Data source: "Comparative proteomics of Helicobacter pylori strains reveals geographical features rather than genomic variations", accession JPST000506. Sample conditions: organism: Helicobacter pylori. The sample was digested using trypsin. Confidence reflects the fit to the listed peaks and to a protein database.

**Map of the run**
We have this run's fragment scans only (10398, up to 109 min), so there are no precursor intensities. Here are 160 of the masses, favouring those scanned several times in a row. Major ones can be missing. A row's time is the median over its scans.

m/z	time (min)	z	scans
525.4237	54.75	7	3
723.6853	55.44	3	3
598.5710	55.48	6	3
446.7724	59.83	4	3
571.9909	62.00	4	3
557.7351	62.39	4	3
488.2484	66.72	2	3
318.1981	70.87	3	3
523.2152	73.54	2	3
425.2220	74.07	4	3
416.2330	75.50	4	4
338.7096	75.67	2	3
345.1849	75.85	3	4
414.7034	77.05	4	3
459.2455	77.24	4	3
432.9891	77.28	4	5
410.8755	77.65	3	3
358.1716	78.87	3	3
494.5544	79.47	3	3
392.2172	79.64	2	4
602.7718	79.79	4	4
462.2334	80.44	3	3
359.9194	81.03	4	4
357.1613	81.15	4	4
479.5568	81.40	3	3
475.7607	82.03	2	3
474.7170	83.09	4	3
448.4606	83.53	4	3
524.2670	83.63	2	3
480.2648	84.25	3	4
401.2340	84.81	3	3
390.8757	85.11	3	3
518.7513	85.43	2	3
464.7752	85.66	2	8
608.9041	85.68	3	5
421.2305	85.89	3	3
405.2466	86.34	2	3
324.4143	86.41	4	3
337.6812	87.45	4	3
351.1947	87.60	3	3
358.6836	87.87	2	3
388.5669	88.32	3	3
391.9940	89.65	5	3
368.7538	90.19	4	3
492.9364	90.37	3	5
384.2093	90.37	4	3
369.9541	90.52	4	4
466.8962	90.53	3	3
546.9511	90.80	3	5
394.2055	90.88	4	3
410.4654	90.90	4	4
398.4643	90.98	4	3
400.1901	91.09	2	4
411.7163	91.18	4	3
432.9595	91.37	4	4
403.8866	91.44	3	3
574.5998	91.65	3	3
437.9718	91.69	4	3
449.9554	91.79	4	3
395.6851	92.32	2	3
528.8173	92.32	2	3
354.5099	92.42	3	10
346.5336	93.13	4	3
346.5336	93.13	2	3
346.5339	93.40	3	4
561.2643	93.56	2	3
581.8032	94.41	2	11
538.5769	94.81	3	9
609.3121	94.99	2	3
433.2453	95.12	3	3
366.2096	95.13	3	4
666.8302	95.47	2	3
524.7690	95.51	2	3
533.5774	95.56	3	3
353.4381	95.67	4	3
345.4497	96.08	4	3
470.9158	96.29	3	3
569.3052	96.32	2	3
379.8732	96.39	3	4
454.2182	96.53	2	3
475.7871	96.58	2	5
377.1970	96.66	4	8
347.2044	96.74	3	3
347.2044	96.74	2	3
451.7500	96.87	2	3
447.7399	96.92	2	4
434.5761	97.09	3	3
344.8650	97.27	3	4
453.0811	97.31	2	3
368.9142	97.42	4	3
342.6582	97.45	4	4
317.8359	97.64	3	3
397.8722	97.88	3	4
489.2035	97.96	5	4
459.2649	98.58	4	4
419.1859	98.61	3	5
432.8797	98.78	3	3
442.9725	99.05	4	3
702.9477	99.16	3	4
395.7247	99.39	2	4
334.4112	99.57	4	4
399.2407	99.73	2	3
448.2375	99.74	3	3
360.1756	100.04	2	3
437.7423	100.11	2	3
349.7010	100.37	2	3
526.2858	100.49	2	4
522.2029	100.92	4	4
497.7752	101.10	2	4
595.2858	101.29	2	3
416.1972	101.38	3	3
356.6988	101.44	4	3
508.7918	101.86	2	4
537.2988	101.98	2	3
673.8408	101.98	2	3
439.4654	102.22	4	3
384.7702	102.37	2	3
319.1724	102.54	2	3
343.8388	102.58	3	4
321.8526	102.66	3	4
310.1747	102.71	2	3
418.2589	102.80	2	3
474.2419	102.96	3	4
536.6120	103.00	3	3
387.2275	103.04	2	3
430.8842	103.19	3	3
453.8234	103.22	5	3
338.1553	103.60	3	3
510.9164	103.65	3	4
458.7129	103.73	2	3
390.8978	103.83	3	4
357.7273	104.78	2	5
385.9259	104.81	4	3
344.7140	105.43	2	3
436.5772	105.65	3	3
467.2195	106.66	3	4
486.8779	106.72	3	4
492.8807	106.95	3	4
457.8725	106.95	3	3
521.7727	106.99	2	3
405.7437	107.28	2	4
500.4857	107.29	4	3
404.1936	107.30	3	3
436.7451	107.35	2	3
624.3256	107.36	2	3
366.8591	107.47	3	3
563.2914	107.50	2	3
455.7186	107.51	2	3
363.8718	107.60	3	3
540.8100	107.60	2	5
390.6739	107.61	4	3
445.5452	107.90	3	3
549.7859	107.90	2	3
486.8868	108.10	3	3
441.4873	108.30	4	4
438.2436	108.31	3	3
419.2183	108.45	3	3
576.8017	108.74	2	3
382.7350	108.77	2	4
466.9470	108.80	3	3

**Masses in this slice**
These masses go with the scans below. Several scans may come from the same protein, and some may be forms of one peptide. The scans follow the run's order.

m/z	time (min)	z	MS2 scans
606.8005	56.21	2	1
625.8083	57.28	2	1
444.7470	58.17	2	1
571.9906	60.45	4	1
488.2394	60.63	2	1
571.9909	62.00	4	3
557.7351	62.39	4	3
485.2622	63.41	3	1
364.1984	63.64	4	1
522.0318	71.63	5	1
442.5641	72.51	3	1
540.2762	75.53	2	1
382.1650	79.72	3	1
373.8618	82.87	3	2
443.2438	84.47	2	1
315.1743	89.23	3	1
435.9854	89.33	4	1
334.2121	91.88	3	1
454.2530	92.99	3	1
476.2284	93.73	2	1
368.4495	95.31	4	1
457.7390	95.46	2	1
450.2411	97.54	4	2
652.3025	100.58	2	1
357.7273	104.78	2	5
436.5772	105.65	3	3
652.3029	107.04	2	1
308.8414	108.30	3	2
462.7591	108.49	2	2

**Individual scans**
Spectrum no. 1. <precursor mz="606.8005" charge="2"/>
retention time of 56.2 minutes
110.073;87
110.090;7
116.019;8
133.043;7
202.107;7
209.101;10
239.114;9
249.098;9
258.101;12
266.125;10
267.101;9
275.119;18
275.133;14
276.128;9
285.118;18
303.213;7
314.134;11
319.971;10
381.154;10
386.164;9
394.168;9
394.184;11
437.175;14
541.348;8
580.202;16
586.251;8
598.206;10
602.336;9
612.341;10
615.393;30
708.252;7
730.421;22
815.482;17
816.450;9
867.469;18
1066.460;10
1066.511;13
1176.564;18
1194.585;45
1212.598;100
Top candidate: ETDHDQAIRK
Posterior probability: 99%
Also possible: none
From: Neuraminyllactose-binding hemagglutinin (HPATCC43504_01196, A0AAD1G3T1)
Fragment annotation:
110.073;87 = imm. H
110.090;7 = n/a
116.019;8 = n/a
133.043;7 = n/a
202.107;7 = n/a
209.101;10 = n/a
239.114;9 = n/a
249.098;9 = n/a
258.101;12 = n/a
266.125;10 = n/a
267.101;9 = n/a
275.119;18 = n/a
275.133;14 = n/a
276.128;9 = n/a
285.118;18 = n/a
303.213;7 = y_2
314.134;11 = n/a
319.971;10 = n/a
381.154;10 = int(HDQ)
386.164;9 = n/a
394.168;9 = n/a
394.184;11 = n/a
437.175;14 = n/a
541.348;8 = n/a
580.202;16 = b_5-H2O
586.251;8 = n/a
598.206;10 = b_5
602.336;9 = n/a
612.341;10 = n/a
615.393;30 = y_5
708.252;7 = b_6-H2O
730.421;22 = y_6
815.482;17 = n/a
816.450;9 = n/a
867.469;18 = y_7
1066.460;10 = n/a
1066.511;13 = b_9
1176.564;18 = n/a
1194.585;45 = n/a
1212.598;100 = precursor

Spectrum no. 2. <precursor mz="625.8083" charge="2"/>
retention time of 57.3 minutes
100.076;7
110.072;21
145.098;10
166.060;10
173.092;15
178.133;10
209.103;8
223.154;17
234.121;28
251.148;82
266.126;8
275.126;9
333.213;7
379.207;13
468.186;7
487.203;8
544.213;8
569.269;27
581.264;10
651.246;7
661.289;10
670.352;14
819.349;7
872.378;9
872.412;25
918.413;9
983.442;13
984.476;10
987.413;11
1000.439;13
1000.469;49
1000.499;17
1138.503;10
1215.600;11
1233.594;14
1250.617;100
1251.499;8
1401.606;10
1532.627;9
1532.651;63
Top candidate: LHQSDHAESVK
Posterior probability: 99%
Also possible: none
From: a variant or close relative of Peptide methionine sulfoxide reductase MsrA/MsrB (msrAB, Q9ZMK8)
Fragment annotation:
100.076;7 = n/a
110.072;21 = imm. H
145.098;10 = n/a
166.060;10 = n/a
173.092;15 = n/a
178.133;10 = n/a
209.103;8 = int(HA)
223.154;17 = a_2
234.121;28 = n/a
251.148;82 = b_2
266.126;8 = int(HQ)
275.126;9 = n/a
333.213;7 = y_3
379.207;13 = b_3
468.186;7 = int(HQSD)
487.203;8 = n/a
544.213;8 = n/a
569.269;27 = y_10++
581.264;10 = b_5
651.246;7 = n/a
661.289;10 = n/a
670.352;14 = y_6
819.349;7 = n/a
872.378;9 = n/a
872.412;25 = y_8
918.413;9 = b_8
983.442;13 = y_9-NH3
984.476;10 = n/a
987.413;11 = b_9-H2O
1000.439;13 = n/a
1000.469;49 = y_9
1000.499;17 = n/a
1138.503;10 = n/a
1215.600;11 = n/a
1233.594;14 = n/a
1250.617;100 = precursor
1251.499;8 = n/a
1401.606;10 = n/a
1532.627;9 = n/a
1532.651;63 = n/a

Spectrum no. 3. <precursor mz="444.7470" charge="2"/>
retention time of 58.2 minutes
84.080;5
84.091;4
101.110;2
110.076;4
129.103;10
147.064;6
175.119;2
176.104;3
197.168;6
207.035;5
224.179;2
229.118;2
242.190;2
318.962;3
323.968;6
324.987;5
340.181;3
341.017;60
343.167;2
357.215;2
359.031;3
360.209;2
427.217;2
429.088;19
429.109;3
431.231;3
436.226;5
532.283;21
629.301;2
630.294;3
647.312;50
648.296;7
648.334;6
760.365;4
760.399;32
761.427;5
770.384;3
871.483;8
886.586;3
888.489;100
Top candidate: KIDTANAR
Posterior probability: 99%
Also possible: none
From: Trigger factor (tig, P56420)
Fragment annotation:
84.080;5 = imm. K-NH3
84.091;4 = n/a
101.110;2 = a_1
110.076;4 = n/a
129.103;10 = n/a
147.064;6 = n/a
175.119;2 = y_1
176.104;3 = n/a
197.168;6 = n/a
207.035;5 = n/a
224.179;2 = b_2-H2O
229.118;2 = n/a
242.190;2 = b_2
318.962;3 = n/a
323.968;6 = n/a
324.987;5 = n/a
340.181;3 = b_3-NH3
341.017;60 = n/a
343.167;2 = y_3-NH3
357.215;2 = b_3
359.031;3 = n/a
360.209;2 = y_3
427.217;2 = n/a
429.088;19 = n/a
429.109;3 = n/a
431.231;3 = y_4
436.226;5 = precursor-NH3++
532.283;21 = y_5
629.301;2 = y_6-H2O
630.294;3 = y_6-NH3
647.312;50 = y_6
648.296;7 = n/a
648.334;6 = n/a
760.365;4 = n/a
760.399;32 = y_7
761.427;5 = n/a
770.384;3 = n/a
871.483;8 = n/a
886.586;3 = n/a
888.489;100 = precursor

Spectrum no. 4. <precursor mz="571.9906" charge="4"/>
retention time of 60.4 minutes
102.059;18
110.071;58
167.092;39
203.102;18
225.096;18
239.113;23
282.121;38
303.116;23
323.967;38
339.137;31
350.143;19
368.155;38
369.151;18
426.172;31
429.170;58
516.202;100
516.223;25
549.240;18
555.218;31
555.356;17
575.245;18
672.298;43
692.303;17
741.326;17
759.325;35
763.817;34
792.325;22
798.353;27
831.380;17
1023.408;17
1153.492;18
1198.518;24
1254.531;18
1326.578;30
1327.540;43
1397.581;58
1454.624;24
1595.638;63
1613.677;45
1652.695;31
Top candidate: none found

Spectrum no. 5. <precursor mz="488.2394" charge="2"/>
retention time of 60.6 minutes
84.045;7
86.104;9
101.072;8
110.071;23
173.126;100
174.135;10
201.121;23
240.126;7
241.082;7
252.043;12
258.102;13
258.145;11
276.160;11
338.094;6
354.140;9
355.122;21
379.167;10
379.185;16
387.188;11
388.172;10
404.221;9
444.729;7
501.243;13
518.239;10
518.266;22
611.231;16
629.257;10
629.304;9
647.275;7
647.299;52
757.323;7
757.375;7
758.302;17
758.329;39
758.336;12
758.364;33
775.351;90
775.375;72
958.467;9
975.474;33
Top candidate: SLQENQEK
Posterior probability: 99%
Also possible: none
From: a variant or close relative of Trigger factor (tig, P56420)
Fragment annotation:
84.045;7 = imm. E-H2O
86.104;9 = n/a
101.072;8 = imm. Q
110.071;23 = n/a
173.126;100 = a_2
174.135;10 = n/a
201.121;23 = b_2
240.126;7 = n/a
241.082;7 = n/a
252.043;12 = n/a
258.102;13 = n/a
258.145;11 = y_2-H2O
276.160;11 = y_2
338.094;6 = n/a
354.140;9 = n/a
355.122;21 = n/a
379.167;10 = n/a
379.185;16 = y_6-H2O++
387.188;11 = y_3-NH3
388.172;10 = y_6++
404.221;9 = y_3
444.729;7 = y_7++
501.243;13 = y_4-NH3
518.239;10 = n/a
518.266;22 = y_4
611.231;16 = n/a
629.257;10 = n/a
629.304;9 = y_5-H2O
647.275;7 = n/a
647.299;52 = y_5
757.323;7 = y_6-H2O
757.375;7 = n/a
758.302;17 = n/a
758.329;39 = y_6-NH3
758.336;12 = n/a
758.364;33 = n/a
775.351;90 = y_6
775.375;72 = n/a
958.467;9 = n/a
975.474;33 = precursor

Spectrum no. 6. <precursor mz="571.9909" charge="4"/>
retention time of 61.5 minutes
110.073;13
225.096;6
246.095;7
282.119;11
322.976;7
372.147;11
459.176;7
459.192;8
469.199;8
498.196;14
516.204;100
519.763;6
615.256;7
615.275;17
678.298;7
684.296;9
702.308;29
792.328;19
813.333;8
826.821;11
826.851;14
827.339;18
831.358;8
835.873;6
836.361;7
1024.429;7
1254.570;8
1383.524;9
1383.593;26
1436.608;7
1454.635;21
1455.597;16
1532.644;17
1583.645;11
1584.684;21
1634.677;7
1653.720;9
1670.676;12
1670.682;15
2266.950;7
Top candidate: (cam)-TEHTHSHHTEEAESVGSHSE
Posterior probability: 25%
Also possible: TEHTHSHH(cam)TEEAESVGSHSE (prob. 15%); TEHTHSH(cam)HTEEAESVGSHSE (prob. 15%); TEHTH(cam)SHHTEEAESVGSHSE (prob. 15%)
Localization is not certain.
From: Small ribosomal subunit protein bS6 (rpsF, P56013), if the peptide is right
Fragment annotation (best match):
110.073;13 = imm. H
225.096;6 = int(HS)
246.095;7 = n/a
282.119;11 = int(GSH)
322.976;7 = n/a
372.147;11 = y_3
459.176;7 = y_4
459.192;8 = n/a
469.199;8 = n/a
498.196;14 = y_5-H2O
516.204;100 = y_5
519.763;6 = n/a
615.256;7 = n/a
615.275;17 = y_6
678.298;7 = n/a
684.296;9 = b_18+++
702.308;29 = y_7
792.328;19 = b_13++
813.333;8 = y_8-H2O
826.821;11 = n/a
826.851;14 = b_14-H2O++
827.339;18 = b_14-H2O++ isotope
831.358;8 = y_8
835.873;6 = b_14++
836.361;7 = b_14++ isotope
1024.429;7 = b_8
1254.570;8 = b_10
1383.524;9 = n/a
1383.593;26 = b_11
1436.608;7 = b_12-H2O
1454.635;21 = b_12
1455.597;16 = n/a
1532.644;17 = n/a
1583.645;11 = b_13
1584.684;21 = n/a
1634.677;7 = n/a
1653.720;9 = n/a
1670.676;12 = b_14
1670.682;15 = n/a
2266.950;7 = n/a

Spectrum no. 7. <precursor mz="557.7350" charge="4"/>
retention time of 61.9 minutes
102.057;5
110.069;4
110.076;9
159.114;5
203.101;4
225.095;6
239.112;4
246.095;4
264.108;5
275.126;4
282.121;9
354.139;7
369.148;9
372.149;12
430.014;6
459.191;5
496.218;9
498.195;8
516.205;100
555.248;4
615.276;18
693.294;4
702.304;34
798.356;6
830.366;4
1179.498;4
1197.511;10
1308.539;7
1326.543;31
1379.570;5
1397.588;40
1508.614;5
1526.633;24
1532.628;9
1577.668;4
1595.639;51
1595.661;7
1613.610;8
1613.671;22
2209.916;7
Top candidate: TEHTHSHHTEEAESVGSHSE
Posterior probability: 99%
Also possible: none
From: Small ribosomal subunit protein bS6 (rpsF, P56013)
Fragment annotation:
102.057;5 = imm. E
110.069;4 = imm. H
110.076;9 = n/a
159.114;5 = n/a
203.101;4 = a_2
225.095;6 = int(HS)
239.112;4 = int(HT)
246.095;4 = n/a
264.108;5 = int(GSH-H2O)
275.126;4 = int(HH)
282.121;9 = int(GSH)
354.139;7 = y_3-H2O
369.148;9 = int(GSHS)
372.149;12 = y_3
430.014;6 = n/a
459.191;5 = y_4
496.218;9 = n/a
498.195;8 = y_5-H2O
516.205;100 = y_5
555.248;4 = n/a
615.276;18 = y_6
693.294;4 = b_6
702.304;34 = y_7
798.356;6 = n/a
830.366;4 = b_7
1179.498;4 = b_10-H2O
1197.511;10 = b_10
1308.539;7 = b_11-H2O
1326.543;31 = b_11
1379.570;5 = b_12-H2O
1397.588;40 = b_12
1508.614;5 = b_13-H2O
1526.633;24 = b_13
1532.628;9 = n/a
1577.668;4 = n/a
1595.639;51 = b_14-H2O
1595.661;7 = n/a
1613.610;8 = n/a
1613.671;22 = b_14
2209.916;7 = n/a

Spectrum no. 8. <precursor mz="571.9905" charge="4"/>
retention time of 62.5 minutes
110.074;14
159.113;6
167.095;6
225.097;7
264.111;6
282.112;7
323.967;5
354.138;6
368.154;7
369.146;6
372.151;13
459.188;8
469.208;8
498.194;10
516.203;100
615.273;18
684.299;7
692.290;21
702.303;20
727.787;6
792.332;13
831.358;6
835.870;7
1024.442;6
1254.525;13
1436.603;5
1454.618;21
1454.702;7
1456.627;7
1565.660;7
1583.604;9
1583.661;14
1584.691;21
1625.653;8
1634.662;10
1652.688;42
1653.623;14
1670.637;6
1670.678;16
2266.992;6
Top candidate: TEHTHSHH(cam)TEEAESVGSHSE
Posterior probability: 20%
Also possible: TEHTHSH(cam)HTEEAESVGSHSE (prob. 20%); TEHTH(cam)SHHTEEAESVGSHSE (prob. 20%)
Localization is not certain.
From: Small ribosomal subunit protein bS6 (rpsF, P56013), if the peptide is right
Fragment annotation (best match):
110.074;14 = imm. H
159.113;6 = n/a
167.095;6 = n/a
225.097;7 = int(HS)
264.111;6 = n/a
282.112;7 = n/a
323.967;5 = n/a
354.138;6 = y_3-H2O
368.154;7 = b_3
369.146;6 = n/a
372.151;13 = y_3
459.188;8 = y_4
469.208;8 = b_4
498.194;10 = y_5-H2O
516.203;100 = y_5
615.273;18 = y_6
684.299;7 = b_18+++
692.290;21 = b_11++
702.303;20 = y_7
727.787;6 = b_12++
792.332;13 = b_13++
831.358;6 = y_8
835.870;7 = b_14++
1024.442;6 = b_8
1254.525;13 = b_10
1436.603;5 = b_12-H2O
1454.618;21 = b_12
1454.702;7 = n/a
1456.627;7 = n/a
1565.660;7 = b_13-H2O
1583.604;9 = n/a
1583.661;14 = b_13
1584.691;21 = b_13 isotope
1625.653;8 = n/a
1634.662;10 = n/a
1652.688;42 = b_14-H2O
1653.623;14 = n/a
1670.637;6 = n/a
1670.678;16 = b_14
2266.992;6 = n/a

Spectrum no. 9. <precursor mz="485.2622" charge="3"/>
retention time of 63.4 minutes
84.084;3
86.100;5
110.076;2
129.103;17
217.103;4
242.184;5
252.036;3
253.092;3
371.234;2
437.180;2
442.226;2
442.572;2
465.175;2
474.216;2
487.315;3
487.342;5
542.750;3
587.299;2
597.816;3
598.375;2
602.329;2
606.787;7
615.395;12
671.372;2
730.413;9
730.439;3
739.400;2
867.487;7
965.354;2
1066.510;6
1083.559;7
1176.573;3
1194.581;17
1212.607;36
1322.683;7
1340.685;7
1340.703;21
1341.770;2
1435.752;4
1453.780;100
Compared with scan 1, the neutral mass is about 241.18 Da heavier. The peaks in common include scan 1's y_5, y_6 and y_7.
Top candidate: IKETDHDQAIRK
Posterior probability: 99%
Also possible: none
From: Neuraminyllactose-binding hemagglutinin (HPATCC43504_01196, A0AAD1G3T1)
Fragment annotation:
84.084;3 = imm. K-NH3
86.100;5 = a_1
110.076;2 = n/a
129.103;17 = y_1-H2O
217.103;4 = n/a
242.184;5 = b_2
252.036;3 = n/a
253.092;3 = int(DH)
371.234;2 = b_3
437.180;2 = n/a
442.226;2 = n/a
442.572;2 = n/a
465.175;2 = n/a
474.216;2 = int(KETD)
487.315;3 = n/a
487.342;5 = y_4
542.750;3 = n/a
587.299;2 = b_5
597.816;3 = y_10-H2O++
598.375;2 = y_5-NH3
602.329;2 = n/a
606.787;7 = y_10++
615.395;12 = y_5
671.372;2 = n/a
730.413;9 = y_6
730.439;3 = n/a
739.400;2 = n/a
867.487;7 = y_7
965.354;2 = n/a
1066.510;6 = y_9-NH3
1083.559;7 = y_9
1176.573;3 = n/a
1194.581;17 = y_10-H2O
1212.607;36 = y_10
1322.683;7 = y_11-H2O
1340.685;7 = y_11
1340.703;21 = n/a
1341.770;2 = n/a
1435.752;4 = n/a
1453.780;100 = precursor

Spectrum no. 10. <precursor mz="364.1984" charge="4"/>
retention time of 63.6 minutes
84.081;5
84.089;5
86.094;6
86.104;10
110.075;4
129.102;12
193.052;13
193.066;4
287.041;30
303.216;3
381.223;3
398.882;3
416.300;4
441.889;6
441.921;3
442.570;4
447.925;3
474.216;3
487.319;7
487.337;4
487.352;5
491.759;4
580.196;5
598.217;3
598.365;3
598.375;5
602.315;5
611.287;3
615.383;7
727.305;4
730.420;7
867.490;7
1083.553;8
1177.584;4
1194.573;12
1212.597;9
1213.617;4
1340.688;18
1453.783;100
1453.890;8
Same neutral mass as scan 9, at another charge and at about the same time. Shared peaks include that scan's y_4, y_5, y_6, y_7, y_9, y_10 and y_11.
Top candidate: IKETDHDQAIRK
Posterior probability: 99%
Also possible: none
From: Neuraminyllactose-binding hemagglutinin (HPATCC43504_01196, A0AAD1G3T1)
Fragment annotation:
84.081;5 = imm. K-NH3
84.089;5 = n/a
86.094;6 = imm. L/I
86.104;10 = n/a
110.075;4 = n/a
129.102;12 = y_1-H2O
193.052;13 = n/a
193.066;4 = n/a
287.041;30 = n/a
303.216;3 = y_2
381.223;3 = n/a
398.882;3 = n/a
416.300;4 = y_3
441.889;6 = n/a
441.921;3 = n/a
442.570;4 = n/a
447.925;3 = n/a
474.216;3 = int(KETD)
487.319;7 = n/a
487.337;4 = y_4
487.352;5 = n/a
491.759;4 = y_8++
580.196;5 = n/a
598.217;3 = n/a
598.365;3 = y_5-NH3
598.375;5 = n/a
602.315;5 = n/a
611.287;3 = n/a
615.383;7 = y_5
727.305;4 = n/a
730.420;7 = y_6
867.490;7 = y_7
1083.553;8 = y_9
1177.584;4 = n/a
1194.573;12 = y_10-H2O
1212.597;9 = y_10
1213.617;4 = y_10 isotope
1340.688;18 = y_11
1453.783;100 = precursor
1453.890;8 = n/a

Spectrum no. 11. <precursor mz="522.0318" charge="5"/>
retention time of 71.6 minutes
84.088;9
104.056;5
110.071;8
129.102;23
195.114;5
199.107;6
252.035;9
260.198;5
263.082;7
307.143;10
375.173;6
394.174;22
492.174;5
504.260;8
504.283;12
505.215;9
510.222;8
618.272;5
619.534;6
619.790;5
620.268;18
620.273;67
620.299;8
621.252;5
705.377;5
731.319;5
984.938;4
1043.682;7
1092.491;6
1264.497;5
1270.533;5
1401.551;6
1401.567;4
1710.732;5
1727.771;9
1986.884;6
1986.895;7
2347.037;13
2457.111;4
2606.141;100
Top candidate: MKDEHNQEHDHLSQKEPESC(cam)K
Posterior probability: 90%
Also possible: none
From: Protein GrpE (grpE, A0AAE7DTC8)
Fragment annotation:
84.088;9 = n/a
104.056;5 = imm. M
110.071;8 = imm. H
129.102;23 = y_1-H2O
195.114;5 = n/a
199.107;6 = n/a
252.035;9 = n/a
260.198;5 = n/a
263.082;7 = n/a
307.143;10 = y_2
375.173;6 = b_3
394.174;22 = y_3
492.174;5 = n/a
504.260;8 = n/a
504.283;12 = n/a
505.215;9 = y_4-H2O
510.222;8 = n/a
618.272;5 = n/a
619.534;6 = n/a
619.790;5 = n/a
620.268;18 = n/a
620.273;67 = y_5
620.299;8 = n/a
621.252;5 = n/a
705.377;5 = n/a
731.319;5 = y_6-H2O
984.938;4 = b_16-H2O++
1043.682;7 = n/a
1092.491;6 = y_9
1264.497;5 = b_10
1270.533;5 = n/a
1401.551;6 = n/a
1401.567;4 = b_11
1710.732;5 = n/a
1727.771;9 = n/a
1986.884;6 = b_16
1986.895;7 = n/a
2347.037;13 = y_19
2457.111;4 = y_20-H2O
2606.141;100 = precursor

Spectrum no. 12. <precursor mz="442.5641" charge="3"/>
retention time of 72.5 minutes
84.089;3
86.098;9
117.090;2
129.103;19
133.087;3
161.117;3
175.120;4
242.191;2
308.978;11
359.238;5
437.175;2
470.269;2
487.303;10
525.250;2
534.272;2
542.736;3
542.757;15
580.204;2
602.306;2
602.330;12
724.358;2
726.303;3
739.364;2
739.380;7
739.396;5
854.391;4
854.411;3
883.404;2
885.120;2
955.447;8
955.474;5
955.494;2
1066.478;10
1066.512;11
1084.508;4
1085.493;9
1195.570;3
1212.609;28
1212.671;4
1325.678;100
Relative to scan 10, this peptide measures about 128.09 Da lighter. Shifted by that mass: that scan's y_2 to 175.120 (y_1 here), y_4 to 359.238 (y_3 here), y_6 to 602.330 (y_5 here), y_7 to 739.380 (y_6 here), y_9 to 955.447 (y_8 here).
Top candidate: IKETDHDQAIR
Posterior probability: 99%
Also possible: none
From: Neuraminyllactose-binding hemagglutinin (HPATCC43504_01196, A0AAD1G3T1)
Fragment annotation:
84.089;3 = n/a
86.098;9 = imm. L/I
117.090;2 = n/a
129.103;19 = n/a
133.087;3 = n/a
161.117;3 = n/a
175.120;4 = y_1
242.191;2 = b_2
308.978;11 = n/a
359.238;5 = y_3
437.175;2 = n/a
470.269;2 = y_4-NH3
487.303;10 = y_4
525.250;2 = n/a
534.272;2 = n/a
542.736;3 = n/a
542.757;15 = y_9++
580.204;2 = n/a
602.306;2 = n/a
602.330;12 = y_5
724.358;2 = b_6
726.303;3 = n/a
739.364;2 = n/a
739.380;7 = y_6
739.396;5 = n/a
854.391;4 = n/a
854.411;3 = y_7
883.404;2 = n/a
885.120;2 = n/a
955.447;8 = y_8
955.474;5 = n/a
955.494;2 = n/a
1066.478;10 = y_9-H2O
1066.512;11 = n/a
1084.508;4 = y_9
1085.493;9 = n/a
1195.570;3 = y_10-NH3
1212.609;28 = y_10
1212.671;4 = n/a
1325.678;100 = precursor

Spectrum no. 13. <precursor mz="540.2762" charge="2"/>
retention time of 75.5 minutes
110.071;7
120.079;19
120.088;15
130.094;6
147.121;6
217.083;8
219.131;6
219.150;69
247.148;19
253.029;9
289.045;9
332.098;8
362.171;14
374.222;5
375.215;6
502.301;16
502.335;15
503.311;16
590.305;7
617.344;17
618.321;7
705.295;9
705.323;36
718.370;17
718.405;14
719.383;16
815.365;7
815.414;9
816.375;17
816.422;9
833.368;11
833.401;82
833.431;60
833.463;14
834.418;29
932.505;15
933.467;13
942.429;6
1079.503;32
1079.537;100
Top candidate: FVDTDAQRK
Posterior probability: 99%
Also possible: none
From: a variant or close relative of Trigger factor (tig, P56420)
Fragment annotation:
110.071;7 = n/a
120.079;19 = imm. F
120.088;15 = n/a
130.094;6 = n/a
147.121;6 = n/a
217.083;8 = n/a
219.131;6 = n/a
219.150;69 = a_2
247.148;19 = b_2
253.029;9 = n/a
289.045;9 = n/a
332.098;8 = n/a
362.171;14 = b_3
374.222;5 = n/a
375.215;6 = n/a
502.301;16 = y_4
502.335;15 = n/a
503.311;16 = n/a
590.305;7 = n/a
617.344;17 = y_5
618.321;7 = n/a
705.295;9 = n/a
705.323;36 = n/a
718.370;17 = y_6
718.405;14 = n/a
719.383;16 = n/a
815.365;7 = n/a
815.414;9 = y_7-H2O
816.375;17 = y_7-NH3
816.422;9 = n/a
833.368;11 = n/a
833.401;82 = y_7
833.431;60 = n/a
833.463;14 = n/a
834.418;29 = y_7 isotope
932.505;15 = y_8
933.467;13 = b_8
942.429;6 = n/a
1079.503;32 = n/a
1079.537;100 = n/a

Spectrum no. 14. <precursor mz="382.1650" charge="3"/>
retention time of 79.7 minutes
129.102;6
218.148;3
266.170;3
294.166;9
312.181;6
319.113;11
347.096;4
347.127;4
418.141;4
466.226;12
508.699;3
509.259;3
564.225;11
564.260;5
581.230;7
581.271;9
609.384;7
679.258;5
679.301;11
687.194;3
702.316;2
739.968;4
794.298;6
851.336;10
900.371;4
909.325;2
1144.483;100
Top candidate: no confident match

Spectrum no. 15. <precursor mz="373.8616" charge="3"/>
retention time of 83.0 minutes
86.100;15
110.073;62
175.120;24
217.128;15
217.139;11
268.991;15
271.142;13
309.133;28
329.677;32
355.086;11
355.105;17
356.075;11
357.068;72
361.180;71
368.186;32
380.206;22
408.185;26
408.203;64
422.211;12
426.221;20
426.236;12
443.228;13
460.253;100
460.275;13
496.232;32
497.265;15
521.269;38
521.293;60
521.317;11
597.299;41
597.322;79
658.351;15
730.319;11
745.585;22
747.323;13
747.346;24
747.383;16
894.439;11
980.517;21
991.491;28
Top candidate: KPFSYANHR
Posterior probability: 99%
Also possible: none
From: a variant or close relative of Histidine--tRNA ligase (hisS, P56455)
Fragment annotation:
86.100;15 = n/a
110.073;62 = imm. H
175.120;24 = y_1
217.128;15 = n/a
217.139;11 = n/a
268.991;15 = n/a
271.142;13 = n/a
309.133;28 = n/a
329.677;32 = n/a
355.086;11 = n/a
355.105;17 = n/a
356.075;11 = n/a
357.068;72 = n/a
361.180;71 = n/a
368.186;32 = precursor-NH3+++
380.206;22 = n/a
408.185;26 = n/a
408.203;64 = n/a
422.211;12 = n/a
426.221;20 = y_3
426.236;12 = n/a
443.228;13 = b_4-NH3
460.253;100 = b_4
460.275;13 = n/a
496.232;32 = y_8++
497.265;15 = y_4
521.269;38 = n/a
521.293;60 = n/a
521.317;11 = n/a
597.299;41 = n/a
597.322;79 = n/a
658.351;15 = n/a
730.319;11 = y_6-NH3
745.585;22 = n/a
747.323;13 = n/a
747.346;24 = y_6
747.383;16 = n/a
894.439;11 = y_7
980.517;21 = n/a
991.491;28 = y_8
Probably co-isolated: HGNVIHVGER (3+), giving b_3 309.133, y_3 361.180, b_4 408.203, b_6 658.351, y_9 980.517

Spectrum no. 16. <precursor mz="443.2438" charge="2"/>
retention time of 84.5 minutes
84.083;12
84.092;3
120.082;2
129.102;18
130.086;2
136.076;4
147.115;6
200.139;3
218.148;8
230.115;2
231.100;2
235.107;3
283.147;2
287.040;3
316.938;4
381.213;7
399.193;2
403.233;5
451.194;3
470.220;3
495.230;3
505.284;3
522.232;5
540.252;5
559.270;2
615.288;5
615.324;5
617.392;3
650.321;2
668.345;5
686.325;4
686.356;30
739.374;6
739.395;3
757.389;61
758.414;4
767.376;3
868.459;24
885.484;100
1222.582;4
Top candidate: KAASFYAK
Posterior probability: 99%
Also possible: none
From: Putative beta-lactamase HcpC (hcpC, O25728)
Fragment annotation:
84.083;12 = imm. K-NH3
84.092;3 = n/a
120.082;2 = imm. F
129.102;18 = y_1-H2O
130.086;2 = y_1-NH3
136.076;4 = imm. Y
147.115;6 = y_1
200.139;3 = b_2
218.148;8 = y_2
230.115;2 = int(AAS)
231.100;2 = n/a
235.107;3 = n/a
283.147;2 = n/a
287.040;3 = n/a
316.938;4 = n/a
381.213;7 = y_3
399.193;2 = n/a
403.233;5 = n/a
451.194;3 = n/a
470.220;3 = n/a
495.230;3 = n/a
505.284;3 = b_5
522.232;5 = n/a
540.252;5 = n/a
559.270;2 = n/a
615.288;5 = n/a
615.324;5 = y_5
617.392;3 = n/a
650.321;2 = b_6-H2O
668.345;5 = b_6
686.325;4 = n/a
686.356;30 = y_6
739.374;6 = b_7
739.395;3 = n/a
757.389;61 = y_7
758.414;4 = n/a
767.376;3 = n/a
868.459;24 = n/a
885.484;100 = precursor
1222.582;4 = n/a

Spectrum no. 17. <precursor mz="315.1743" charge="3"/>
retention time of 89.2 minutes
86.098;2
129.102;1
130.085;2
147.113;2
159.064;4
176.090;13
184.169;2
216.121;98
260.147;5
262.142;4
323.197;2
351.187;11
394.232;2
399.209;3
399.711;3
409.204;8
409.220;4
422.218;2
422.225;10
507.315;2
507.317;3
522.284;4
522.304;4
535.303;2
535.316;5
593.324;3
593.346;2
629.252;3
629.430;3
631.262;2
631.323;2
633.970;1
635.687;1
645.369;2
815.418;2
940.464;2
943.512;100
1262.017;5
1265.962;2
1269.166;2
Top candidate: RGHALFDK
Posterior probability: 99%
Also possible: none
From: Type II/IV secretion system ATPase subunit (RGC53_06875, A0AAW8XFG8)
Fragment annotation:
86.098;2 = imm. L/I
129.102;1 = y_1-H2O
130.085;2 = y_1-NH3
147.113;2 = y_1
159.064;4 = n/a
176.090;13 = n/a
184.169;2 = n/a
216.121;98 = n/a
260.147;5 = n/a
262.142;4 = y_2
323.197;2 = a_3
351.187;11 = b_3
394.232;2 = a_4
399.209;3 = b_7++
399.711;3 = b_7++ isotope
409.204;8 = y_3
409.220;4 = n/a
422.218;2 = n/a
422.225;10 = b_4
507.315;2 = a_5
507.317;3 = n/a
522.284;4 = y_4
522.304;4 = n/a
535.303;2 = n/a
535.316;5 = b_5
593.324;3 = y_5
593.346;2 = n/a
629.252;3 = n/a
629.430;3 = n/a
631.262;2 = n/a
631.323;2 = n/a
633.970;1 = n/a
635.687;1 = n/a
645.369;2 = n/a
815.418;2 = n/a
940.464;2 = n/a
943.512;100 = precursor
1262.017;5 = n/a
1265.962;2 = n/a
1269.166;2 = n/a

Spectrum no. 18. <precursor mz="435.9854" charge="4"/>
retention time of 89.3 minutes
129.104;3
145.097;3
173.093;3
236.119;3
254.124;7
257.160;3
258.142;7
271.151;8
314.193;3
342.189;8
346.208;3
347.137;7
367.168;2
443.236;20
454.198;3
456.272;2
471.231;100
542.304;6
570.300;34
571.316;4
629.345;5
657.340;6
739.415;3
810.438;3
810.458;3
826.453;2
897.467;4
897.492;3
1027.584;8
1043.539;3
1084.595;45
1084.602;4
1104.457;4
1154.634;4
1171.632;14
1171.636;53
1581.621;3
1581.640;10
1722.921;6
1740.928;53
Top candidate: NRAEVSGGGRKPWAQK
Posterior probability: 99%
Also possible: none
From: Large ribosomal subunit protein uL4 (rplD, P56032)
Fragment annotation:
129.104;3 = y_1-H2O
145.097;3 = n/a
173.093;3 = n/a
236.119;3 = b_4++
254.124;7 = b_2-NH3
257.160;3 = y_2-H2O
258.142;7 = y_2-NH3
271.151;8 = b_2
314.193;3 = a_3
342.189;8 = b_3
346.208;3 = y_3
347.137;7 = n/a
367.168;2 = n/a
443.236;20 = a_4
454.198;3 = n/a
456.272;2 = n/a
471.231;100 = b_4
542.304;6 = a_5
570.300;34 = b_5
571.316;4 = n/a
629.345;5 = y_5
657.340;6 = n/a
739.415;3 = n/a
810.438;3 = n/a
810.458;3 = n/a
826.453;2 = n/a
897.467;4 = n/a
897.492;3 = n/a
1027.584;8 = y_9
1043.539;3 = n/a
1084.595;45 = n/a
1084.602;4 = y_10
1104.457;4 = n/a
1154.634;4 = n/a
1171.632;14 = y_11
1171.636;53 = n/a
1581.621;3 = n/a
1581.640;10 = n/a
1722.921;6 = n/a
1740.928;53 = precursor

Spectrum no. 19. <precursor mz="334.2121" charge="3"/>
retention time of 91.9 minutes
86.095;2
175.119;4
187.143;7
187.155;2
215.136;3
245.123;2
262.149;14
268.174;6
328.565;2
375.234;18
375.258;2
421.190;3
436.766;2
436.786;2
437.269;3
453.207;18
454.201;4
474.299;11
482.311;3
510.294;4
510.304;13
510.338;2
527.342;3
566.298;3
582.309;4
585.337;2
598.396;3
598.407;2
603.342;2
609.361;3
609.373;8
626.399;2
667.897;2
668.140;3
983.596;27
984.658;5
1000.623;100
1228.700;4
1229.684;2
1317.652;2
Top candidate: KRIEVLSR
Posterior probability: 99%
Also possible: none
From: Peptide methionine sulfoxide reductase MsrA/MsrB (msrAB, Q9ZMK8)
Fragment annotation:
86.095;2 = imm. L/I
175.119;4 = y_1
187.143;7 = n/a
187.155;2 = n/a
215.136;3 = n/a
245.123;2 = y_2-NH3
262.149;14 = y_2
268.174;6 = b_2-NH3
328.565;2 = n/a
375.234;18 = y_3
375.258;2 = n/a
421.190;3 = n/a
436.766;2 = y_7++
436.786;2 = n/a
437.269;3 = n/a
453.207;18 = n/a
454.201;4 = n/a
474.299;11 = y_4
482.311;3 = n/a
510.294;4 = n/a
510.304;13 = b_4-NH3
510.338;2 = n/a
527.342;3 = b_4
566.298;3 = n/a
582.309;4 = n/a
585.337;2 = y_5-H2O
598.396;3 = a_5
598.407;2 = n/a
603.342;2 = y_5
609.361;3 = n/a
609.373;8 = b_5-NH3
626.399;2 = b_5
667.897;2 = n/a
668.140;3 = n/a
983.596;27 = n/a
984.658;5 = n/a
1000.623;100 = precursor
1228.700;4 = n/a
1229.684;2 = n/a
1317.652;2 = n/a

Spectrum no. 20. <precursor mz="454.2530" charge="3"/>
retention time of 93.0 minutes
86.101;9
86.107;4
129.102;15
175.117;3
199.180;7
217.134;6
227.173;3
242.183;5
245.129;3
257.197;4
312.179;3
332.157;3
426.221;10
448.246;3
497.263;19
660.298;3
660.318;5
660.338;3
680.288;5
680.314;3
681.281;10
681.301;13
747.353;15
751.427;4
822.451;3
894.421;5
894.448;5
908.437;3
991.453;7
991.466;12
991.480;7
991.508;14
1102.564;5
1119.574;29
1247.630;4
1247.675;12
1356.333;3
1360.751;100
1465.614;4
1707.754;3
Compared with scan 15, the neutral mass is about 241.17 Da heavier. Shared peaks include scan 15's y_1, y_3, y_4, y_6, y_7 and y_8.
Top candidate: IKKPFSYANHR
Posterior probability: 99%
Also possible: none
From: a variant or close relative of Histidine--tRNA ligase (hisS, P56455)
Fragment annotation:
86.101;9 = n/a
86.107;4 = n/a
129.102;15 = n/a
175.117;3 = y_1
199.180;7 = n/a
217.134;6 = n/a
227.173;3 = n/a
242.183;5 = b_2
245.129;3 = n/a
257.197;4 = n/a
312.179;3 = y_2
332.157;3 = int(PFS)
426.221;10 = y_3
448.246;3 = precursor-H2O+++
497.263;19 = y_4
660.298;3 = n/a
660.318;5 = y_5
660.338;3 = n/a
680.288;5 = n/a
680.314;3 = int(PFSYAN)
681.281;10 = n/a
681.301;13 = n/a
747.353;15 = y_6
751.427;4 = n/a
822.451;3 = n/a
894.421;5 = y_7
894.448;5 = n/a
908.437;3 = n/a
991.453;7 = n/a
991.466;12 = n/a
991.480;7 = y_8
991.508;14 = n/a
1102.564;5 = y_9-NH3
1119.574;29 = y_9
1247.630;4 = n/a
1247.675;12 = y_10
1356.333;3 = n/a
1360.751;100 = precursor
1465.614;4 = n/a
1707.754;3 = n/a

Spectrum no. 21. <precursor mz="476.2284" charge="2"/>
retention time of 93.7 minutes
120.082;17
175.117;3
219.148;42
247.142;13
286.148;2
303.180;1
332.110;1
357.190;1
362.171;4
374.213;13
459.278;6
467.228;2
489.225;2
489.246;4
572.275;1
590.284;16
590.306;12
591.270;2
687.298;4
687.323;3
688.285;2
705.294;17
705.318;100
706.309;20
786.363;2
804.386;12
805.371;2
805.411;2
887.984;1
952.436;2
Relative to scan 13, this peptide measures about 128.10 Da lighter. Recurring here: scan 13's b_2 and b_3. Moved by the same mass: that scan's y_4 to 374.213 (y_3 here), y_5 to 489.246 (y_4 here), y_6 to 590.284 (y_5 here), y_7 to 705.318 (y_6 here).
Top candidate: FVDTDAQR
Posterior probability: 99%
Also possible: none
From: a variant or close relative of Trigger factor (tig, P56420)
Fragment annotation:
120.082;17 = imm. F
175.117;3 = y_1
219.148;42 = a_2
247.142;13 = b_2
286.148;2 = y_2-NH3
303.180;1 = y_2
332.110;1 = int(DTD)
357.190;1 = y_3-NH3
362.171;4 = b_3
374.213;13 = y_3
459.278;6 = n/a
467.228;2 = precursor-H2O++
489.225;2 = n/a
489.246;4 = y_4
572.275;1 = y_5-H2O
590.284;16 = y_5
590.306;12 = n/a
591.270;2 = n/a
687.298;4 = y_6-H2O
687.323;3 = n/a
688.285;2 = y_6-NH3
705.294;17 = n/a
705.318;100 = y_6
706.309;20 = n/a
786.363;2 = y_7-H2O
804.386;12 = y_7
805.371;2 = n/a
805.411;2 = n/a
887.984;1 = n/a
952.436;2 = n/a

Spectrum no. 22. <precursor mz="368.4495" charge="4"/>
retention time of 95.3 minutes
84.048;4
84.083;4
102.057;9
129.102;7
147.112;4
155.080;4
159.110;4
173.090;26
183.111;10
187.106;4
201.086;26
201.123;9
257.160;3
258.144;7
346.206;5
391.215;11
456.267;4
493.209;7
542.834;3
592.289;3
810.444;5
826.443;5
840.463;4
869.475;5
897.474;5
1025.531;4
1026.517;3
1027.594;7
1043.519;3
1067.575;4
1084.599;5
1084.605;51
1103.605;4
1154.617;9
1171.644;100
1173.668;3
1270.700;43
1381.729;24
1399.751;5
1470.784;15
Compared with scan 18, the neutral mass is about 270.14 Da lighter. The peaks in common include scan 18's y_3, y_9, y_10 and y_11. Moved by the same mass: scan 18's b_4 to 201.086 (b_2 here).
Top candidate: AEVSGGGRKPWAQK
Posterior probability: 99%
Also possible: none
From: Large ribosomal subunit protein uL4 (rplD, P56032)
Fragment annotation:
84.048;4 = n/a
84.083;4 = imm. K-NH3
102.057;9 = imm. E
129.102;7 = y_1-H2O
147.112;4 = y_1
155.080;4 = n/a
159.110;4 = int(VS-CO)
173.090;26 = a_2
183.111;10 = n/a
187.106;4 = int(VS)
201.086;26 = b_2
201.123;9 = n/a
257.160;3 = y_2-H2O
258.144;7 = y_2-NH3
346.206;5 = y_3
391.215;11 = y_11+++
456.267;4 = n/a
493.209;7 = n/a
542.834;3 = n/a
592.289;3 = n/a
810.444;5 = n/a
826.443;5 = n/a
840.463;4 = n/a
869.475;5 = n/a
897.474;5 = n/a
1025.531;4 = n/a
1026.517;3 = n/a
1027.594;7 = y_9
1043.519;3 = n/a
1067.575;4 = y_10-NH3
1084.599;5 = y_10
1084.605;51 = n/a
1103.605;4 = n/a
1154.617;9 = y_11-NH3
1171.644;100 = y_11
1173.668;3 = n/a
1270.700;43 = y_12
1381.729;24 = y_13-H2O
1399.751;5 = y_13
1470.784;15 = precursor

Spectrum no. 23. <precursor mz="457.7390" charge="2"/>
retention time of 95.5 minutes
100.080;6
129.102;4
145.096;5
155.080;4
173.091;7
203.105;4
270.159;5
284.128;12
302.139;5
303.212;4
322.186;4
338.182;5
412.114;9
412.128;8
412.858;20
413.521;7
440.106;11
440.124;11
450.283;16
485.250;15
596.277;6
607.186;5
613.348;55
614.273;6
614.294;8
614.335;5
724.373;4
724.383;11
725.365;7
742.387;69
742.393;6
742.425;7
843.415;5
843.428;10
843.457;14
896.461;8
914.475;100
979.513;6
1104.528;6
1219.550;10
Top candidate: ATEYFRK
Posterior probability: 99%
Also possible: none
From: beta-lactamase (hp1117, A5JGH8)
Fragment annotation:
100.080;6 = n/a
129.102;4 = y_1-H2O
145.096;5 = a_2
155.080;4 = b_2-H2O
173.091;7 = b_2
203.105;4 = n/a
270.159;5 = n/a
284.128;12 = b_3-H2O
302.139;5 = b_3
303.212;4 = y_2
322.186;4 = n/a
338.182;5 = n/a
412.114;9 = n/a
412.128;8 = n/a
412.858;20 = n/a
413.521;7 = n/a
440.106;11 = n/a
440.124;11 = n/a
450.283;16 = y_3
485.250;15 = n/a
596.277;6 = int(EYFR)
607.186;5 = n/a
613.348;55 = y_4
614.273;6 = n/a
614.294;8 = n/a
614.335;5 = n/a
724.373;4 = n/a
724.383;11 = y_5-H2O
725.365;7 = y_5-NH3
742.387;69 = y_5
742.393;6 = n/a
742.425;7 = n/a
843.415;5 = n/a
843.428;10 = y_6
843.457;14 = n/a
896.461;8 = n/a
914.475;100 = precursor
979.513;6 = n/a
1104.528;6 = n/a
1219.550;10 = n/a

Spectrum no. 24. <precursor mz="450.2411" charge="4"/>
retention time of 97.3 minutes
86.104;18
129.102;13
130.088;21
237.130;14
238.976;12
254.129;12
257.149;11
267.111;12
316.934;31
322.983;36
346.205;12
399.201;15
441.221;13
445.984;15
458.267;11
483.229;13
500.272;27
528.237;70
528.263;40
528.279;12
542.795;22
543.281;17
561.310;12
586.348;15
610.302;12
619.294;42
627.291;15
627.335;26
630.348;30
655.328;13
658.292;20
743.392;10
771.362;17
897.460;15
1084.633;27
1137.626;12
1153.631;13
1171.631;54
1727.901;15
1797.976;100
Top candidate: (cam)-NRAEVSGGGRKPWAQK
Posterior probability: 30%
Also possible: NRAE(cam)VSGGGRKPWAQK (prob. 5%)
Localization is not certain.
From: Large ribosomal subunit protein uL4 (rplD, P56032), if the peptide is right
Fragment annotation (best match):
86.104;18 = n/a
129.102;13 = y_1-H2O
130.088;21 = y_1-NH3
237.130;14 = n/a
238.976;12 = n/a
254.129;12 = n/a
257.149;11 = n/a
267.111;12 = n/a
316.934;31 = n/a
322.983;36 = n/a
346.205;12 = y_3
399.201;15 = b_3
441.221;13 = n/a
445.984;15 = precursor-NH3++++
458.267;11 = n/a
483.229;13 = int(PWAQ)
500.272;27 = n/a
528.237;70 = n/a
528.263;40 = b_4
528.279;12 = n/a
542.795;22 = y_10++
543.281;17 = n/a
561.310;12 = n/a
586.348;15 = n/a
610.302;12 = b_5-NH3
619.294;42 = n/a
627.291;15 = n/a
627.335;26 = b_5
630.348;30 = n/a
655.328;13 = n/a
658.292;20 = n/a
743.392;10 = n/a
771.362;17 = b_7
897.460;15 = n/a
1084.633;27 = y_10
1137.626;12 = n/a
1153.631;13 = y_11-H2O
1171.631;54 = y_11
1727.901;15 = n/a
1797.976;100 = n/a

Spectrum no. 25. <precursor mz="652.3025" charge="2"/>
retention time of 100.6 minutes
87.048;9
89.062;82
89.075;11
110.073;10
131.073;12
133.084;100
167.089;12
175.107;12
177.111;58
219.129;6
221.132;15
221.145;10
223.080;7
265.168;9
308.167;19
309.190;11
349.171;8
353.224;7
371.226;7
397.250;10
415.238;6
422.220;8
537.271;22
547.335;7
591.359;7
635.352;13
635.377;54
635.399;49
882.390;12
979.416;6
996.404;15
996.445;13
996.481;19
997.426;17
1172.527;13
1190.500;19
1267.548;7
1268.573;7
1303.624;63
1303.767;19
Top candidate: IH(cam)NTEDGFASR
Posterior probability: 35%
Also possible: none
From: Urease accessory protein UreH (ureH, Q09067), if the peptide is right
Fragment annotation:
87.048;9 = n/a
89.062;82 = n/a
89.075;11 = n/a
110.073;10 = imm. H
131.073;12 = n/a
133.084;100 = n/a
167.089;12 = n/a
175.107;12 = n/a
177.111;58 = n/a
219.129;6 = n/a
221.132;15 = n/a
221.145;10 = n/a
223.080;7 = n/a
265.168;9 = n/a
308.167;19 = b_2
309.190;11 = n/a
349.171;8 = n/a
353.224;7 = n/a
371.226;7 = n/a
397.250;10 = n/a
415.238;6 = n/a
422.220;8 = b_3
537.271;22 = y_5
547.335;7 = n/a
591.359;7 = n/a
635.352;13 = n/a
635.377;54 = n/a
635.399;49 = n/a
882.390;12 = y_8
979.416;6 = y_9-NH3
996.404;15 = n/a
996.445;13 = y_9
996.481;19 = n/a
997.426;17 = n/a
1172.527;13 = y_10-H2O
1190.500;19 = y_10
1267.548;7 = n/a
1268.573;7 = n/a
1303.624;63 = n/a
1303.767;19 = n/a

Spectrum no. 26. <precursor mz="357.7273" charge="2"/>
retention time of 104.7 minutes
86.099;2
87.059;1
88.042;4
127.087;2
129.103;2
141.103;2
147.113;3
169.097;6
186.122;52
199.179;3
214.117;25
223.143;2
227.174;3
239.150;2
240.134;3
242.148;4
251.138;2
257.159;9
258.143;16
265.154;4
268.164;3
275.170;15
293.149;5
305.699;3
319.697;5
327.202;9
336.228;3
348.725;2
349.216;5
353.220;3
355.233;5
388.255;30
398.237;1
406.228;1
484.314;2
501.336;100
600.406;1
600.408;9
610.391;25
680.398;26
Top candidate: NVLGAIK
Posterior probability: 65%
Also possible: none
From: L-serine dehydratase (sdaA, P56072), if the peptide is right
Fragment annotation:
86.099;2 = n/a
87.059;1 = n/a
88.042;4 = n/a
127.087;2 = n/a
129.103;2 = y_1-H2O
141.103;2 = n/a
147.113;3 = y_1
169.097;6 = n/a
186.122;52 = a_2
199.179;3 = n/a
214.117;25 = b_2
223.143;2 = n/a
227.174;3 = n/a
239.150;2 = n/a
240.134;3 = n/a
242.148;4 = int(LGA)
251.138;2 = n/a
257.159;9 = n/a
258.143;16 = n/a
265.154;4 = n/a
268.164;3 = n/a
275.170;15 = n/a
293.149;5 = n/a
305.699;3 = n/a
319.697;5 = n/a
327.202;9 = b_3
336.228;3 = n/a
348.725;2 = precursor-H2O++
349.216;5 = precursor-NH3++
353.220;3 = n/a
355.233;5 = int(LGAI)
388.255;30 = y_4
398.237;1 = n/a
406.228;1 = n/a
484.314;2 = y_5-NH3
501.336;100 = y_5
600.406;1 = n/a
600.408;9 = y_6
610.391;25 = n/a
680.398;26 = n/a

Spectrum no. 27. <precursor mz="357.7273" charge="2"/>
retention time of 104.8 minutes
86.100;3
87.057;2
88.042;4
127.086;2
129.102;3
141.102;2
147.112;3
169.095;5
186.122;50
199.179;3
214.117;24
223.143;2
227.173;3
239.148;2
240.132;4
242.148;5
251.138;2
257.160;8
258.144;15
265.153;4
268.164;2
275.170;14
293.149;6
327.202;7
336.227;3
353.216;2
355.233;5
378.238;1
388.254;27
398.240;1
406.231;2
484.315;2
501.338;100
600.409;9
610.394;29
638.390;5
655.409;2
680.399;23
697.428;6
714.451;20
Top candidate: NVLGAIK
Posterior probability: 70%
Also possible: none
From: L-serine dehydratase (sdaA, P56072), if the peptide is right
Fragment annotation:
86.100;3 = n/a
87.057;2 = a_1
88.042;4 = n/a
127.086;2 = n/a
129.102;3 = y_1-H2O
141.102;2 = n/a
147.112;3 = y_1
169.095;5 = n/a
186.122;50 = a_2
199.179;3 = n/a
214.117;24 = b_2
223.143;2 = n/a
227.173;3 = n/a
239.148;2 = n/a
240.132;4 = n/a
242.148;5 = int(LGA)
251.138;2 = n/a
257.160;8 = n/a
258.144;15 = n/a
265.153;4 = n/a
268.164;2 = n/a
275.170;14 = n/a
293.149;6 = n/a
327.202;7 = b_3
336.227;3 = n/a
353.216;2 = n/a
355.233;5 = int(LGAI)
378.238;1 = n/a
388.254;27 = y_4
398.240;1 = n/a
406.231;2 = n/a
484.315;2 = y_5-NH3
501.338;100 = y_5
600.409;9 = y_6
610.394;29 = n/a
638.390;5 = n/a
655.409;2 = n/a
680.399;23 = n/a
697.428;6 = n/a
714.451;20 = precursor

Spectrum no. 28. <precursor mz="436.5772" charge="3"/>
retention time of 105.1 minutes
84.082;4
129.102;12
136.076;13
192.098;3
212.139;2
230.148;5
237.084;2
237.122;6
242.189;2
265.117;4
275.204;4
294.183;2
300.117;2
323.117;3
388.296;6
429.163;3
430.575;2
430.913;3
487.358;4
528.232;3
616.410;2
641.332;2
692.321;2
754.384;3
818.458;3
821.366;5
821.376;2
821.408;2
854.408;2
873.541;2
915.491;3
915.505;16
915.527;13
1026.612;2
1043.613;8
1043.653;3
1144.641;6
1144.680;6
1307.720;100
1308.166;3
Top candidate: YTKPSDEVLKK
Posterior probability: 99%
Also possible: none
From: Peptide methionine sulfoxide reductase MsrA/MsrB (msrAB, Q9ZMK8)
Fragment annotation:
84.082;4 = imm. K-NH3
129.102;12 = y_1-H2O
136.076;13 = imm. Y
192.098;3 = n/a
212.139;2 = n/a
230.148;5 = n/a
237.084;2 = n/a
237.122;6 = a_2
242.189;2 = n/a
265.117;4 = b_2
275.204;4 = y_2
294.183;2 = n/a
300.117;2 = int(PSD)
323.117;3 = n/a
388.296;6 = y_3
429.163;3 = int(PSDE)
430.575;2 = precursor-H2O+++
430.913;3 = precursor-NH3+++
487.358;4 = y_4
528.232;3 = int(PSDEV)
616.410;2 = y_5
641.332;2 = n/a
692.321;2 = b_6
754.384;3 = n/a
818.458;3 = y_7
821.366;5 = b_7
821.376;2 = n/a
821.408;2 = n/a
854.408;2 = n/a
873.541;2 = n/a
915.491;3 = n/a
915.505;16 = y_8
915.527;13 = n/a
1026.612;2 = y_9-NH3
1043.613;8 = y_9
1043.653;3 = n/a
1144.641;6 = y_10
1144.680;6 = n/a
1307.720;100 = precursor
1308.166;3 = n/a

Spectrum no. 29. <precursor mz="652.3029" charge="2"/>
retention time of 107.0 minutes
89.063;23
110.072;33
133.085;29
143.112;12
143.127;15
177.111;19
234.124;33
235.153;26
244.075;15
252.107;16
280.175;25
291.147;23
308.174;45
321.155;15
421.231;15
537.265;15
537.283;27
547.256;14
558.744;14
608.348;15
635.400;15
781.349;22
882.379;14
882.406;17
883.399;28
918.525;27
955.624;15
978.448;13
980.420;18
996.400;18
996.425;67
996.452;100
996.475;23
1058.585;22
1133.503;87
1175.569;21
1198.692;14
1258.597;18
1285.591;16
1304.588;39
Top candidate: IH(cam)NTEDGFASR
Posterior probability: 55%
Also possible: (cam)-IHNTEDGFASR (prob. 25%)
Localization is not certain.
From: Urease accessory protein UreH (ureH, Q09067), if the peptide is right
Fragment annotation (best match):
89.063;23 = n/a
110.072;33 = imm. H
133.085;29 = n/a
143.112;12 = n/a
143.127;15 = n/a
177.111;19 = n/a
234.124;33 = n/a
235.153;26 = n/a
244.075;15 = n/a
252.107;16 = n/a
280.175;25 = a_2
291.147;23 = n/a
308.174;45 = b_2
321.155;15 = n/a
421.231;15 = n/a
537.265;15 = n/a
537.283;27 = y_5
547.256;14 = n/a
558.744;14 = n/a
608.348;15 = n/a
635.400;15 = n/a
781.349;22 = y_7
882.379;14 = n/a
882.406;17 = y_8
883.399;28 = n/a
918.525;27 = n/a
955.624;15 = n/a
978.448;13 = y_9-H2O
980.420;18 = n/a
996.400;18 = n/a
996.425;67 = y_9
996.452;100 = n/a
996.475;23 = n/a
1058.585;22 = n/a
1133.503;87 = n/a
1175.569;21 = n/a
1198.692;14 = n/a
1258.597;18 = n/a
1285.591;16 = n/a
1304.588;39 = n/a

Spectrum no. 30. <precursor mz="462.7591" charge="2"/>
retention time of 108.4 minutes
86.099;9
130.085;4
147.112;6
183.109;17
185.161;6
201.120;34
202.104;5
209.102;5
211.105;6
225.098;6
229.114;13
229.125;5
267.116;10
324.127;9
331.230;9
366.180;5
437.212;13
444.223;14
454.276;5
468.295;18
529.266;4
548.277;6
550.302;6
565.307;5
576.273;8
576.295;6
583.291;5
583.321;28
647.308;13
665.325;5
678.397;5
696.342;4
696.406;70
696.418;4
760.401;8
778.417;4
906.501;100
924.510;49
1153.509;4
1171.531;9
Top candidate: EVIDHALK
Posterior probability: 99%
Also possible: none
From: a variant or close relative of Peptide methionine sulfoxide reductase MsrA/MsrB (msrAB, Q9ZMK8)
Fragment annotation:
86.099;9 = imm. L/I
130.085;4 = y_1-NH3
147.112;6 = y_1
183.109;17 = n/a
185.161;6 = n/a
201.120;34 = a_2
202.104;5 = n/a
209.102;5 = int(HA)
211.105;6 = b_2-H2O
225.098;6 = n/a
229.114;13 = b_2
229.125;5 = n/a
267.116;10 = n/a
324.127;9 = int(DHA)
331.230;9 = y_3
366.180;5 = int(IDH)
437.212;13 = int(IDHA)
444.223;14 = n/a
454.276;5 = n/a
468.295;18 = y_4
529.266;4 = n/a
548.277;6 = n/a
550.302;6 = n/a
565.307;5 = y_5-H2O
576.273;8 = b_5-H2O
576.295;6 = n/a
583.291;5 = n/a
583.321;28 = y_5
647.308;13 = b_6-H2O
665.325;5 = b_6
678.397;5 = y_6-H2O
696.342;4 = n/a
696.406;70 = y_6
696.418;4 = n/a
760.401;8 = b_7-H2O
778.417;4 = b_7
906.501;100 = n/a
924.510;49 = precursor
1153.509;4 = n/a
1171.531;9 = n/a

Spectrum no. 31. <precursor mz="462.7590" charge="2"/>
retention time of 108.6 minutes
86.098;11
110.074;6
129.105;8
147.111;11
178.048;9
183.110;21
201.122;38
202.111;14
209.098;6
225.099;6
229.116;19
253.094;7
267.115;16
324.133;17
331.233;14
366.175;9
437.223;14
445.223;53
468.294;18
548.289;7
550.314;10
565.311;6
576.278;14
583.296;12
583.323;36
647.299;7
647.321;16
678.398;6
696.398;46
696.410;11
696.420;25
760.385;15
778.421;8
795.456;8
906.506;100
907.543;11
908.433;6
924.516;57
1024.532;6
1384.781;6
The same precursor as scan 30 and at about the same time. The peaks in common include that scan's b_2, b_7, y_1, y_3, y_4, y_5 and y_6.
Top candidate: EVIDHALK
Posterior probability: 99%
Also possible: none
From: a variant or close relative of Peptide methionine sulfoxide reductase MsrA/MsrB (msrAB, Q9ZMK8)
Fragment annotation:
86.098;11 = imm. L/I
110.074;6 = n/a
129.105;8 = y_1-H2O
147.111;11 = y_1
178.048;9 = n/a
183.110;21 = n/a
201.122;38 = a_2
202.111;14 = n/a
209.098;6 = n/a
225.099;6 = n/a
229.116;19 = b_2
253.094;7 = n/a
267.115;16 = n/a
324.133;17 = int(DHA)
331.233;14 = y_3
366.175;9 = int(IDH)
437.223;14 = n/a
445.223;53 = n/a
468.294;18 = y_4
548.289;7 = n/a
550.314;10 = n/a
565.311;6 = y_5-H2O
576.278;14 = b_5-H2O
583.296;12 = n/a
583.323;36 = y_5
647.299;7 = n/a
647.321;16 = b_6-H2O
678.398;6 = y_6-H2O
696.398;46 = n/a
696.410;11 = y_6
696.420;25 = n/a
760.385;15 = b_7-H2O
778.421;8 = b_7
795.456;8 = y_7
906.506;100 = n/a
907.543;11 = n/a
908.433;6 = n/a
924.516;57 = precursor
1024.532;6 = n/a
1384.781;6 = n/a

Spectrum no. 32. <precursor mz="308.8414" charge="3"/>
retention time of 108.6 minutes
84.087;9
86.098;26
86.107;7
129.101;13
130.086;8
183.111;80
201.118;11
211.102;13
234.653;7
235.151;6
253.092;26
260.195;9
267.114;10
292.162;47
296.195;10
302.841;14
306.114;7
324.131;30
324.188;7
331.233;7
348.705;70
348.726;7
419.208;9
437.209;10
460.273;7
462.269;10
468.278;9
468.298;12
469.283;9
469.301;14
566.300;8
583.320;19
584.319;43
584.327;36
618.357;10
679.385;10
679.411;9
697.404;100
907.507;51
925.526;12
The same neutral mass as scan 31, at another charge and at about the same time. The peaks in common include that scan's y_3, y_4 and y_5.
Top candidate: EVIDHALK
Posterior probability: 99%
Also possible: none
From: a variant or close relative of Peptide methionine sulfoxide reductase MsrA/MsrB (msrAB, Q9ZMK8)
Fragment annotation:
84.087;9 = n/a
86.098;26 = imm. L/I
86.107;7 = n/a
129.101;13 = y_1-H2O
130.086;8 = y_1-NH3
183.111;80 = n/a
201.118;11 = a_2
211.102;13 = n/a
234.653;7 = y_4++
235.151;6 = n/a
253.092;26 = n/a
260.195;9 = y_2
267.114;10 = n/a
292.162;47 = y_5++
296.195;10 = n/a
302.841;14 = precursor-H2O+++
306.114;7 = n/a
324.131;30 = int(DHA)
324.188;7 = b_3-H2O
331.233;7 = y_3
348.705;70 = y_6++
348.726;7 = n/a
419.208;9 = n/a
437.209;10 = int(IDHA)
460.273;7 = n/a
462.269;10 = n/a
468.278;9 = n/a
468.298;12 = y_4
469.283;9 = n/a
469.301;14 = n/a
566.300;8 = y_5-NH3
583.320;19 = y_5
584.319;43 = n/a
584.327;36 = n/a
618.357;10 = n/a
679.385;10 = y_6-NH3
679.411;9 = n/a
697.404;100 = n/a
907.507;51 = n/a
925.526;12 = n/a

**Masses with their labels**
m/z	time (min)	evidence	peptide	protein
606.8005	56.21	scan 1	ETDHDQAIRK	Neuraminyllactose-binding hemagglutinin (A0AAD1G3T1)
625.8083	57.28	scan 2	LHQSDHAESVK	a variant or close relative of msrAB
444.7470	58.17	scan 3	KIDTANAR	tig
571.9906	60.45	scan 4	unknown	-
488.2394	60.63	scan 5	SLQENQEK	a variant or close relative of tig
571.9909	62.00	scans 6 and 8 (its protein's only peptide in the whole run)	(cam)-TEHTHSHHTEEAESVGSHSE (only a guess)	rpsF, if the peptide is right (rests on one peptide)
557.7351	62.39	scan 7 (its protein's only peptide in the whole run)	TEHTHSHHTEEAESVGSHSE	rpsF (rests on one peptide)
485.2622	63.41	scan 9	IKETDHDQAIRK	Neuraminyllactose-binding hemagglutinin (A0AAD1G3T1)
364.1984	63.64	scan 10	IKETDHDQAIRK	Neuraminyllactose-binding hemagglutinin (A0AAD1G3T1)
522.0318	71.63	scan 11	MKDEHNQEHDHLSQKEPESC(cam)K	grpE
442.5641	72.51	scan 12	IKETDHDQAIR	Neuraminyllactose-binding hemagglutinin (A0AAD1G3T1)
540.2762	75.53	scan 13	FVDTDAQRK	a variant or close relative of tig
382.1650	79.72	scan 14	unknown	-
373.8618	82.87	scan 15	KPFSYANHR	a variant or close relative of hisS
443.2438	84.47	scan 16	KAASFYAK	hcpC
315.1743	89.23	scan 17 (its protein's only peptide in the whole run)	RGHALFDK	Type II/IV secretion system ATPase subunit (A0AAW8XFG8) (rests on one peptide)
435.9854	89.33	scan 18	NRAEVSGGGRKPWAQK	rplD
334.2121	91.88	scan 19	KRIEVLSR	msrAB
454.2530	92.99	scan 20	IKKPFSYANHR	a variant or close relative of hisS
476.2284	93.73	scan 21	FVDTDAQR	a variant or close relative of tig
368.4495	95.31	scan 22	AEVSGGGRKPWAQK	rplD
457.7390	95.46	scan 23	ATEYFRK	beta-lactamase (A5JGH8)
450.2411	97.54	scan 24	(cam)-NRAEVSGGGRKPWAQK (only a guess)	rplD, if the peptide is right
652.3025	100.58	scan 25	IH(cam)NTEDGFASR (only a guess)	ureH, if the peptide is right
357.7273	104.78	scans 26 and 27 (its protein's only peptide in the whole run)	NVLGAIK (uncertain)	sdaA, if the peptide is right (rests on one peptide)
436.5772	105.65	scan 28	YTKPSDEVLKK	msrAB
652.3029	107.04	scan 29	IH(cam)NTEDGFASR (uncertain)	ureH, if the peptide is right
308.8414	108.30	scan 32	EVIDHALK	a variant or close relative of msrAB
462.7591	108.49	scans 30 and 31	EVIDHALK	a variant or close relative of msrAB

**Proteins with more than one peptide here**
- Scans 1, 9, 10 and 12: 3 peptides of Neuraminyllactose-binding hemagglutinin (HPATCC43504_01196, A0AAD1G3T1). These scans cover residues 202-213 of its 249 residues.
- Scans 2, 19, 28, 30, 31 and 32: 4 peptides of Peptide methionine sulfoxide reductase MsrA/MsrB (msrAB, Q9ZMK8) or of its close relatives.
- Scans 3, 5, 13 and 21: 4 peptides of Trigger factor (tig, P56420) or of its close relatives.
- Scans 15 and 20: 2 peptides of Histidine--tRNA ligase (hisS, P56455) or of its close relatives.
- Scans 18 and 22: 2 peptides of Large ribosomal subunit protein uL4 (rplD, P56032). These scans cover residues 51-66 of its 215 residues. Scan 24 may belong here too.